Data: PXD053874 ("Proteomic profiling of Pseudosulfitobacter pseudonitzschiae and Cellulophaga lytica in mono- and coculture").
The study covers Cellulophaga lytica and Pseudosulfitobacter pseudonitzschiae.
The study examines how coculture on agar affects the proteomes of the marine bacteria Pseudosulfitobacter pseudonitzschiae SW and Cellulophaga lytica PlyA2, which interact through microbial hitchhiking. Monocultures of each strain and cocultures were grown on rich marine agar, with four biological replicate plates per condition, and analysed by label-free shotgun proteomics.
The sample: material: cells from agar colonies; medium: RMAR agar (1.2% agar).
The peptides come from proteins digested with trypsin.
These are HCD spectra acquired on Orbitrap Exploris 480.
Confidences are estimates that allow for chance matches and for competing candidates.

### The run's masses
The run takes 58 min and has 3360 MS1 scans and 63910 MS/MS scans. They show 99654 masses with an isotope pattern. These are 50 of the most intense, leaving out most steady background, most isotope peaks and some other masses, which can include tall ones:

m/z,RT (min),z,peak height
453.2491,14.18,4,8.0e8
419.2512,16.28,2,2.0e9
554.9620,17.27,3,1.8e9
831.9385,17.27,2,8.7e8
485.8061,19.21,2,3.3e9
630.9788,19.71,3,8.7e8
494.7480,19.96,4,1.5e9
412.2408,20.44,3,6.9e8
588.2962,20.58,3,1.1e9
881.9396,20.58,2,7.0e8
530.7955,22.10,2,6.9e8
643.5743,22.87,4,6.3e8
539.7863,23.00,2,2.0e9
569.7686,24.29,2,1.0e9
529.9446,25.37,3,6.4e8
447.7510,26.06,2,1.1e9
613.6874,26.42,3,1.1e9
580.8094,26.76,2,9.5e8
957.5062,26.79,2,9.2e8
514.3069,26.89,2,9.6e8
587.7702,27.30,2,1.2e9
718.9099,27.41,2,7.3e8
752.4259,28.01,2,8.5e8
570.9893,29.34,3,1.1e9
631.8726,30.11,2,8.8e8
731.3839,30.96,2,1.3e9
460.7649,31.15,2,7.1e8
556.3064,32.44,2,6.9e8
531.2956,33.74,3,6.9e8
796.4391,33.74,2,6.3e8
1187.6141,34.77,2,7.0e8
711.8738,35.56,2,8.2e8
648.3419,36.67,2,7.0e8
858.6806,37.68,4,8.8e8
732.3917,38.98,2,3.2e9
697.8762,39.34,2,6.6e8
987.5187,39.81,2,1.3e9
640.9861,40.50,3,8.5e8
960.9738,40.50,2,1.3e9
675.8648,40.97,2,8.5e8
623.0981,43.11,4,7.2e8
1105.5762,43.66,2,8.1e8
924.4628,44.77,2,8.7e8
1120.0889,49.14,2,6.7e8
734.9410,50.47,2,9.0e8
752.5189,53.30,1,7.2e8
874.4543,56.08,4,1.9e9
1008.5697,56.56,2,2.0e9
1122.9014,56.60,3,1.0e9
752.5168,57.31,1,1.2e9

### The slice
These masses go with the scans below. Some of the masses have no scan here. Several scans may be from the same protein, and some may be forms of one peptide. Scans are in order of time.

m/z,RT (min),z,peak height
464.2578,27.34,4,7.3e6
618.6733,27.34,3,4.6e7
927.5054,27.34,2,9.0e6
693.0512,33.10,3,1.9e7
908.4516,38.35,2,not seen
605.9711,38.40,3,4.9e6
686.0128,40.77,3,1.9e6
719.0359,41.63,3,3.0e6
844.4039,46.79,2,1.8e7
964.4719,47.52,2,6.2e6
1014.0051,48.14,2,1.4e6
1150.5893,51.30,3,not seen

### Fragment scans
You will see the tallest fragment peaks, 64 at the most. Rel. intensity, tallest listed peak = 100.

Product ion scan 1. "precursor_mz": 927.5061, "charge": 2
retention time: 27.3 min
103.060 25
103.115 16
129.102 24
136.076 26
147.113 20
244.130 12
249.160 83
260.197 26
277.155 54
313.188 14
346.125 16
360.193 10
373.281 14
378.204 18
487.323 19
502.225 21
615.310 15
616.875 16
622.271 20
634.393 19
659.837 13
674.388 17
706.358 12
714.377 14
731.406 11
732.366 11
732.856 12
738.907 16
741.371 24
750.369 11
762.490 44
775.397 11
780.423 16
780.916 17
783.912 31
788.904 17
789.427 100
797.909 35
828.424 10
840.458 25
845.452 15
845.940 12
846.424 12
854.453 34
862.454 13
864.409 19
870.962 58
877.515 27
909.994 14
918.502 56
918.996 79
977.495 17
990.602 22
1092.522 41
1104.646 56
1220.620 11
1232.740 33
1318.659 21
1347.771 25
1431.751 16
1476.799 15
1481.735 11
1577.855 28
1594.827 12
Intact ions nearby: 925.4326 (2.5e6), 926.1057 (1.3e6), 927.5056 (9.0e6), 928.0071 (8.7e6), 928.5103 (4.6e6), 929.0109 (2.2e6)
Potential peptides:
#1 IYTEDKNLDKFNLIK - 99%
Source protein: Histidyl-tRNA synthetase (Celly_0307, F0RHN3)
Ion assignments:
y13++: 789.427
a2: 249.160
p-NH3++: 918.996
y14++: 870.962
y9: 1104.646
p-H2O++: 918.502
b2: 277.155
y6: 762.490
b9: 1092.522
b13++: 797.909
b14++: 854.453
y10: 1232.740
y13: 1577.855
y7: 877.515
Imm-Y: 136.076
y2: 260.197
y11: 1347.771
y1-H2O: 129.102
b12++: 741.371
y8: 990.602
y1: 147.113
b5: 622.271
y5: 634.393
y4: 487.323
b7: 864.409
b3: 378.204
y13-NH3++: 780.916
b8: 977.495
b13-H2O++: 788.904
y11++: 674.388
y10++: 616.875
int. TED: 346.125
y13-H2O++: 780.423
y12++: 738.907
y12: 1476.799
b14-H2O++: 845.452
y3: 373.281
y14-NH3++: 862.454
b12-NH3++: 732.856
b14-NH3++: 845.940
b13: 1594.827
int. DK: 244.130
b12: 1481.735
b6-H2O: 732.366
b10: 1220.620
b6: 750.369
b3-H2O: 360.193

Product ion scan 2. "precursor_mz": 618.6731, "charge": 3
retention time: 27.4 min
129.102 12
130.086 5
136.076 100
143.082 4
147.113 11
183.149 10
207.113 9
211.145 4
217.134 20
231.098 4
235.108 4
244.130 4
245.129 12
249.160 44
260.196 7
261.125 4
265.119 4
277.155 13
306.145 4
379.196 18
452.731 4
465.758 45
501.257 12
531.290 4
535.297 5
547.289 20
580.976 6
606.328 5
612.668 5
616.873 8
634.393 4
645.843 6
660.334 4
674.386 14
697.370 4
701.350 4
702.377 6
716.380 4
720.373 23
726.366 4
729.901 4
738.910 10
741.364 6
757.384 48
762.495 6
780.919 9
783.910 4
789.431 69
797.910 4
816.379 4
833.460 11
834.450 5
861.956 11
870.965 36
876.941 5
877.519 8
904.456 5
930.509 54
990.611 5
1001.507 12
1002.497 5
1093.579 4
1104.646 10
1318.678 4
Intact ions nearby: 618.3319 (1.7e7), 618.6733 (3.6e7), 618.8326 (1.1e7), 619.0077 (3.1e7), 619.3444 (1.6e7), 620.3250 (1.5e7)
The same neutral mass as scan 1, in a different charge state and at about the same time. The peaks in common include that scan's y6, y7, y9, y10++, y11++, y12++, y13++ and y14++.
Potential peptides:
#1 IYTEDKNLDKFNLIK - 99%
Source protein: Histidyl-tRNA synthetase (Celly_0307, F0RHN3)
Ion assignments:
Imm-Y: 136.076
y13++: 789.431
a2: 249.160
y14++: 870.965
y11++: 674.386
b2: 277.155
y1-H2O: 129.102
y1: 147.113
y14-H2O++: 861.956
y9: 1104.646
y12++: 738.910
y13-NH3++: 780.919
y7: 877.519
y10++: 616.873
y2: 260.196
y14+++: 580.976
y6: 762.495
b12++: 741.364
y1-NH3: 130.086
p-H2O+++: 612.668
b13++: 797.910
int. YT: 265.119
y12-H2O++: 729.901
int. TE: 231.098
y5: 634.393
int. DK: 244.130
Looks chimeric with: YAPFPEEINR [z=2] - b2 235.108, y4 531.290, y5 660.334, y6 757.384, y7 904.456, y8 1001.507

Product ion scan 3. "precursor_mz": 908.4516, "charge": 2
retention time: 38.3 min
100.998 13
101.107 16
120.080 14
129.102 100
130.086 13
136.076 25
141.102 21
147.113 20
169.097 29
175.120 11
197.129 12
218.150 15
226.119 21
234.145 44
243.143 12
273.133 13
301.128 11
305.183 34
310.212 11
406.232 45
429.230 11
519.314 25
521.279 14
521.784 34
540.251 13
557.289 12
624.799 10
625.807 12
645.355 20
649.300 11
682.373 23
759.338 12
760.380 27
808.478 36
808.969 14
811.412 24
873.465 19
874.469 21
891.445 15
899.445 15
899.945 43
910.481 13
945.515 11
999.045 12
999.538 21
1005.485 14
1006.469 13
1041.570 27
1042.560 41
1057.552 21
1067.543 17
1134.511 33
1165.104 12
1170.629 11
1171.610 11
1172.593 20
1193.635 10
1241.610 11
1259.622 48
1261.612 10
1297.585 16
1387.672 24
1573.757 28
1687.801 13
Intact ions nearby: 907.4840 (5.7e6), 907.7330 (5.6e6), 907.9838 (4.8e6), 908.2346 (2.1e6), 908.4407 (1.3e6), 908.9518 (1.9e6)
Potential peptides:
#1 KNWQSDFVEYLTASK - 99%
Source protein: Histidyl-tRNA synthetase (Celly_0307, F0RHN3)
Ion assignments:
y1-H2O: 129.102
y11: 1259.622
y4: 406.232
y2: 234.145
p-NH3++: 899.945
y3: 305.183
b9: 1134.511
y13: 1573.757
Imm-Y: 136.076
y5: 519.314
y7: 811.412
y12: 1387.672
y6: 682.373
b2-NH3: 226.119
y9: 1057.552
y10: 1172.593
y1: 147.113
a1: 101.107
b10: 1297.585
p-H2O++: 899.445
Imm-F: 120.080
b8: 1005.485
y14: 1687.801
y1-NH3: 130.086
b4-NH3: 540.251
y8: 910.481
int. NW-CO: 273.133
b2: 243.143
b4: 557.289
b6: 759.338
y11-H2O: 1241.610
b10++: 649.300
b3: 429.230
int. NW: 301.128

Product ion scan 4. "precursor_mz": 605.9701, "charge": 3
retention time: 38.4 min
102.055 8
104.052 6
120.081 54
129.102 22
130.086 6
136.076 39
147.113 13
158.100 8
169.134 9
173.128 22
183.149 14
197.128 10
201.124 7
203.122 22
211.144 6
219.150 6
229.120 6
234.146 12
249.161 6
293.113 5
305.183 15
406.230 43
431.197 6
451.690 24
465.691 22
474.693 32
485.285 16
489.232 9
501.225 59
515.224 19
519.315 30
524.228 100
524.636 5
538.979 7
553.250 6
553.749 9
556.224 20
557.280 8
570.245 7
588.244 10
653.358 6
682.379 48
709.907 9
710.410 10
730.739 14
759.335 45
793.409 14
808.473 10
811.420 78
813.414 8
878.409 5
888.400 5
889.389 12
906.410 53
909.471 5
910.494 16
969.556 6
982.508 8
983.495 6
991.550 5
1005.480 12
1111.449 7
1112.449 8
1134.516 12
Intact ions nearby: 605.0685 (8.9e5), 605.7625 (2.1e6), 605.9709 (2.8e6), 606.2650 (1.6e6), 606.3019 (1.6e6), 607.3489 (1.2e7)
Same neutral mass as scan 3, at another charge and at about the same time. Recurring here: that scan's y1, y2, y3, y4, y5, y6, y7 and y8.
Potential peptides:
#1 KNWQSDFVEYLTASK - 99%
Source protein: Histidyl-tRNA synthetase (Celly_0307, F0RHN3)
Ion assignments:
y7: 811.420
Imm-F: 120.081
b7: 906.410
y6: 682.379
b6: 759.335
y4: 406.230
Imm-Y: 136.076
y5: 519.315
y1-H2O: 129.102
y8: 910.494
y3: 305.183
y7-H2O: 793.409
y1: 147.113
y2: 234.146
b7-NH3: 889.389
b9: 1134.516
b8: 1005.480
Imm-E: 102.055
b4: 557.280
int. VE-CO: 201.124
y1-NH3: 130.086
int. VE: 229.120
b7-H2O: 888.400
int. EY: 293.113

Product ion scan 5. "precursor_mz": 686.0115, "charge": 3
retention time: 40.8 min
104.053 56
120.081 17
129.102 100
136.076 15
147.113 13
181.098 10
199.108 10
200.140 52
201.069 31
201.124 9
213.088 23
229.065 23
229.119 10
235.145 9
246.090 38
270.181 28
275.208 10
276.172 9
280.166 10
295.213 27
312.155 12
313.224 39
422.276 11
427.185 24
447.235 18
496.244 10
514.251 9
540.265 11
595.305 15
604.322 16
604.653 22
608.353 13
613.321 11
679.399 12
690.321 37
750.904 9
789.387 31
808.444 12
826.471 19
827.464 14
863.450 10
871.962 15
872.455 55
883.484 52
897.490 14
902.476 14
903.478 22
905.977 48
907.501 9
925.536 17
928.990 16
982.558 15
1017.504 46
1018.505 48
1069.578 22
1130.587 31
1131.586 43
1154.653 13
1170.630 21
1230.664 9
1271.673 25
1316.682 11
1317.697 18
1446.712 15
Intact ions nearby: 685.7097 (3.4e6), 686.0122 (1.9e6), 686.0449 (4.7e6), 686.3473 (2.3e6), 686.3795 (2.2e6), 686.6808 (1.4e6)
Potential peptides:
#1 MNPDVDLTTSVGFAWFKK - 99%
Source protein: Histidyl-tRNA synthetase (Celly_0307, F0RHN3)
Ion assignments:
y1-H2O: 129.102
Imm-M: 104.053
y7: 883.484
y16++: 905.977
b2: 246.090
y11: 1271.673
int. PDVD: 427.185
b2-NH3: 229.065
y9: 1069.578
y16+++ isotope: 604.653
y10: 1170.630
y6: 826.471
Imm-F: 120.081
y16+++: 604.322
y8: 982.558
y4: 608.353
y1: 147.113
int. PDV: 312.155
y5: 679.399
int. PDVDL: 540.265
y3: 422.276
y2: 275.208

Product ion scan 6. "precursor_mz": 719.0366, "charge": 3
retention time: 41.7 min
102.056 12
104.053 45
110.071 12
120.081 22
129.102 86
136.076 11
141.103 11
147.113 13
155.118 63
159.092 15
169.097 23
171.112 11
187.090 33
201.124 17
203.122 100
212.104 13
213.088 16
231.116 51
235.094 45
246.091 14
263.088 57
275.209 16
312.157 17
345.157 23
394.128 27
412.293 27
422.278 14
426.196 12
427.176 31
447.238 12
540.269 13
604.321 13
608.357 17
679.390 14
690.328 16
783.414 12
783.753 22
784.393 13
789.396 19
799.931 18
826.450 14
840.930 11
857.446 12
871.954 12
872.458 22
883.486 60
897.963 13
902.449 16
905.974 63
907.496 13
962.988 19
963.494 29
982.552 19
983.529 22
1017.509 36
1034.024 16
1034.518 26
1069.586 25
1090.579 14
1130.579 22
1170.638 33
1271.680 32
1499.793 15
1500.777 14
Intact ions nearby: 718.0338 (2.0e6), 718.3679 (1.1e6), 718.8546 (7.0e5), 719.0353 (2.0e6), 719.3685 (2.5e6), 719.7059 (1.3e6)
Relative to scan 5, the neutral mass is about 99.08 Da heavier. The peaks in common include that scan's y5, y7, y8, y9, y10, y11, y16++ and y16+++. Moved by the same mass: that scan's b2 to 345.157 (b3 here).
Potential peptides:
#1 VMNPDVDLTTSVGFAWFKK - 99%
Source protein: Histidyl-tRNA synthetase (Celly_0307, F0RHN3)
Ion assignments:
a2: 203.122
y1-H2O: 129.102
y16++: 905.974
y7: 883.486
b2: 231.116
Imm-M: 104.053
y10: 1170.638
y11: 1271.680
y17++ isotope: 963.494
y9: 1069.586
b3: 345.157
Imm-F: 120.081
y17++: 962.988
y8: 982.552
y14++: 799.931
y4: 608.357
int. PDV: 312.157
y2: 275.209
int. PD: 213.088
y13: 1499.793
Imm-W: 159.092
y3: 422.278
y5: 679.390
int. MN: 246.091
y16+++: 604.321
y1: 147.113
int. PDVDL: 540.269
int. NP: 212.104
int. NPDV: 426.196
y15++: 857.446

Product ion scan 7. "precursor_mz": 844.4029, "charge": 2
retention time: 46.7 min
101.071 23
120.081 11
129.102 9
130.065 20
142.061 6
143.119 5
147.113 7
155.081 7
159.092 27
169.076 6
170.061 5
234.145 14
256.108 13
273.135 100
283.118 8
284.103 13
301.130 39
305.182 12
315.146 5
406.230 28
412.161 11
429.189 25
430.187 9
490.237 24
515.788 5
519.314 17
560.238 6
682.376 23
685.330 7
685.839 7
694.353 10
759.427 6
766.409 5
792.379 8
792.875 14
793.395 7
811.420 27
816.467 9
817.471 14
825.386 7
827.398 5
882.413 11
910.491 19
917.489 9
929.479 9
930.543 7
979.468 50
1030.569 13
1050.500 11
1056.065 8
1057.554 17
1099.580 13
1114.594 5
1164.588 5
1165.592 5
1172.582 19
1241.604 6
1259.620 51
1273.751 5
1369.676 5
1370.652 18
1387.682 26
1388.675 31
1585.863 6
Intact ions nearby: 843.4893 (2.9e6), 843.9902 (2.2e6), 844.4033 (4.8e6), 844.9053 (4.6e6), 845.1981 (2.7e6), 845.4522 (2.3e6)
Against scan 4, this peptide measures about 128.10 Da lighter. The peaks in common include scan 4's y1, y2, y3, y4, y5, y6, y7 and y8. Shifted by that mass: scan 4's b4 to 429.189 (b3 here).
Potential peptides:
#1 NWQSDFVEYLTASK - 99%
Source protein: Histidyl-tRNA synthetase (Celly_0307, F0RHN3)
Ion assignments:
a2: 273.135
y11: 1259.620
b2: 301.130
y12 isotope: 1388.675
y4: 406.230
y7: 811.420
Imm-W: 159.092
y12: 1387.682
b3: 429.189
y6: 682.376
Imm-Q: 101.071
y8: 910.491
y10: 1172.582
y12-NH3: 1370.652
y5: 519.314
y9: 1057.554
y2: 234.145
b2-NH3: 284.103
y3: 305.182
Imm-F: 120.081
b3-NH3: 412.161
y1-H2O: 129.102
b2-H2O: 283.118
y1: 147.113
y12-H2O++: 685.330
y11-H2O: 1241.604
int. WQ: 315.146
y12-H2O: 1369.676
Looks chimeric with: SSIRAPFTGIIDDVIKEQGTVVAPGMGSEVFR [z=4] - y6 694.353, y8 882.413, b9 917.489, y9 979.468, b10 1030.569, y10 1050.500, b15 1585.863

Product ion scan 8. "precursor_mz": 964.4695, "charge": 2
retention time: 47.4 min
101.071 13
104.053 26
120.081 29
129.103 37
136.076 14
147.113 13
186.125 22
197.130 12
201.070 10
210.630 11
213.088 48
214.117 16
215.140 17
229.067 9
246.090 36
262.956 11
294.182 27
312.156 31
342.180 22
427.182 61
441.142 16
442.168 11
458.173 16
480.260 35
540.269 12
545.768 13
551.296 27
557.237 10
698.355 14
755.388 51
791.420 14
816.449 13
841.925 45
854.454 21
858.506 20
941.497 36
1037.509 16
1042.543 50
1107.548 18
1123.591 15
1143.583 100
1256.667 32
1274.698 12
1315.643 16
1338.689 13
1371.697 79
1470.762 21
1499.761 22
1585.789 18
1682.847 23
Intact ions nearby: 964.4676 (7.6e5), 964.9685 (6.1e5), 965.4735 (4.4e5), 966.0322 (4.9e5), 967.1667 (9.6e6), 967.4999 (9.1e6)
Compared with scan 5, the neutral mass is about 128.09 Da lighter. The peaks in common include scan 5's b2 and y1. Moved by the same mass: scan 5's y3 to 294.182 (y2 here), y4 to 480.260 (y3 here), y7 to 755.388 (y6 here), y8 to 854.454 (y7 here), y9 to 941.497 (y8 here).
Potential peptides:
#1 MNPDVDLTTSVGFAWFK - 99%
Source protein: Histidyl-tRNA synthetase (Celly_0307, F0RHN3)
Ion assignments:
y10: 1143.583
y12: 1371.697
int. PDVD: 427.182
y6: 755.388
y9: 1042.543
int. PD: 213.088
y15++: 841.925
y1-H2O: 129.103
b2: 246.090
y8: 941.497
y3: 480.260
y11: 1256.667
int. PDV: 312.156
Imm-F: 120.081
y2: 294.182
y4: 551.296
Imm-M: 104.053
y15: 1682.847
y7: 854.454
y13: 1470.762
y14: 1585.789
int. LT: 215.140
b4-NH3: 441.142
b4: 458.173
y1: 147.113
int. LT-H2O: 197.130
int. PDVDL: 540.269
b5: 557.237
b2-NH3: 229.067

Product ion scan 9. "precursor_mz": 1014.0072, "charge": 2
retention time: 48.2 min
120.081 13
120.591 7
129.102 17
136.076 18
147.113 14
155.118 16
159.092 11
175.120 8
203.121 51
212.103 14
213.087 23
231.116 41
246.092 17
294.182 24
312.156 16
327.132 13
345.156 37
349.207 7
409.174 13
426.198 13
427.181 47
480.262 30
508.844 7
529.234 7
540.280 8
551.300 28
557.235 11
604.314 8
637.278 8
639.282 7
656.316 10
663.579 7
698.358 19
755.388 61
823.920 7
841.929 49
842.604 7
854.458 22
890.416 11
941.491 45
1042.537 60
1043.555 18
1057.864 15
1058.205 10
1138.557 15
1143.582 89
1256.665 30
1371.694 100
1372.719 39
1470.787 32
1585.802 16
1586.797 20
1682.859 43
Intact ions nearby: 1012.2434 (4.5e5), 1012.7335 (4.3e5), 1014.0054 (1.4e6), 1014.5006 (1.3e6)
Compared with scan 8, this peptide measures about 99.08 Da heavier. Shared peaks include that scan's y9, y10, y11, y12, y13, y14, y15 and y15++. Shifted by that mass: scan 8's b2 to 345.156 (b3 here), b4 to 557.235 (b5 here), b5 to 656.316 (b6 here).
Potential peptides:
#1 VMNPDVDLTTSVGFAWFK - 99%
Source protein: Histidyl-tRNA synthetase (Celly_0307, F0RHN3)
Ion assignments:
y12: 1371.694
y10: 1143.582
y6: 755.388
y9: 1042.537
a2: 203.121
y15++: 841.929
int. PDVD: 427.181
y8: 941.491
y15: 1682.859
b2: 231.116
b3: 345.156
y13: 1470.787
y11: 1256.665
y3: 480.262
y4: 551.300
y2: 294.182
int. PD: 213.087
y7: 854.458
y14 isotope: 1586.797
y5: 698.358
int. MN: 246.092
y1-H2O: 129.102
y14: 1585.802
int. PDV: 312.156
int. NP: 212.103
y1: 147.113
Imm-F: 120.081
int. NPD: 327.132
int. NPDV: 426.198
b5: 557.235
Imm-W: 159.092
b6: 656.316
b6-NH3: 639.282

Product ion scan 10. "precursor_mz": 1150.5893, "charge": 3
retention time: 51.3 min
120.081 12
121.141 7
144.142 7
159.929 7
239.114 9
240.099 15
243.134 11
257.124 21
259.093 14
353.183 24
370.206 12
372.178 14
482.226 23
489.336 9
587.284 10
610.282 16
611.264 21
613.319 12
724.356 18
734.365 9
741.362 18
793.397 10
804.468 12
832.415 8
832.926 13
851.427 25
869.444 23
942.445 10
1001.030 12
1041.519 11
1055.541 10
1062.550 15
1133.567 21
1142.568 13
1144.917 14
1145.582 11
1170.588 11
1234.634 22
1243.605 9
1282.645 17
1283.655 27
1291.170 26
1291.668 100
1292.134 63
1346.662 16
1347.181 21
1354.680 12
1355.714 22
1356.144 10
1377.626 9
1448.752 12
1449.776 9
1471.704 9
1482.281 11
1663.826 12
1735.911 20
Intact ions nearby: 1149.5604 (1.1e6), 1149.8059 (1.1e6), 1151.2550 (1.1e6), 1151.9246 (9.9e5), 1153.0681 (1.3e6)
Potential peptides:
#1 QQLEELQPEFVNFLASQTITAEEWETIKK - 90%
Source protein: Histidyl-tRNA synthetase (Celly_0307, F0RHN3)
Ion assignments:
y22++: 1291.170
b7-H2O: 851.427
b3-NH3: 353.183
b7: 869.444
b4-NH3: 482.226
y10: 1234.634
y9: 1133.567
b2: 257.124
b5-NH3: 611.264
b6-NH3: 724.356
y22-NH3++: 1282.645
b5-H2O: 610.282
y23-NH3++: 1346.662
b2-NH3: 240.099
y8: 1062.550
int. LEE: 372.178
p-NH3+++: 1144.917
int. EE: 259.093
y14: 1663.826
y6: 804.468
b3: 370.206
y12: 1448.752
Imm-F: 120.081
int. LE: 243.134
int. PEFVN: 587.284
b2-H2O: 239.114
y4: 489.336
y14++: 832.415

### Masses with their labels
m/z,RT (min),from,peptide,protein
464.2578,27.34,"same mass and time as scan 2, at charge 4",IYTEDKNLDKFNLIK,Histidyl-tRNA synthetase (F0RHN3)
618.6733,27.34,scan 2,IYTEDKNLDKFNLIK,Histidyl-tRNA synthetase (F0RHN3)
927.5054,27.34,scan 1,IYTEDKNLDKFNLIK,Histidyl-tRNA synthetase (F0RHN3)
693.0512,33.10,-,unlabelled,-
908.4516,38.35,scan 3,KNWQSDFVEYLTASK,Histidyl-tRNA synthetase (F0RHN3)
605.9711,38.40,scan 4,KNWQSDFVEYLTASK,Histidyl-tRNA synthetase (F0RHN3)
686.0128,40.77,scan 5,MNPDVDLTTSVGFAWFKK,Histidyl-tRNA synthetase (F0RHN3)
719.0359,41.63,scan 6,VMNPDVDLTTSVGFAWFKK,Histidyl-tRNA synthetase (F0RHN3)
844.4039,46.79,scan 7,NWQSDFVEYLTASK,Histidyl-tRNA synthetase (F0RHN3)
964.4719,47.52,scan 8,MNPDVDLTTSVGFAWFK,Histidyl-tRNA synthetase (F0RHN3)
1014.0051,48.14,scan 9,VMNPDVDLTTSVGFAWFK,Histidyl-tRNA synthetase (F0RHN3)
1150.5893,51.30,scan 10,QQLEELQPEFVNFLASQTITAEEWETIKK,Histidyl-tRNA synthetase (F0RHN3)

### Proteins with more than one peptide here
- Scans 1, 2, 3, 4, 5, 6, 7, 8, 9 and 10: 8 peptides of Histidyl-tRNA synthetase (Celly_0307, F0RHN3). These scans cover residues 9-37 and 90-137 of its 156 residues.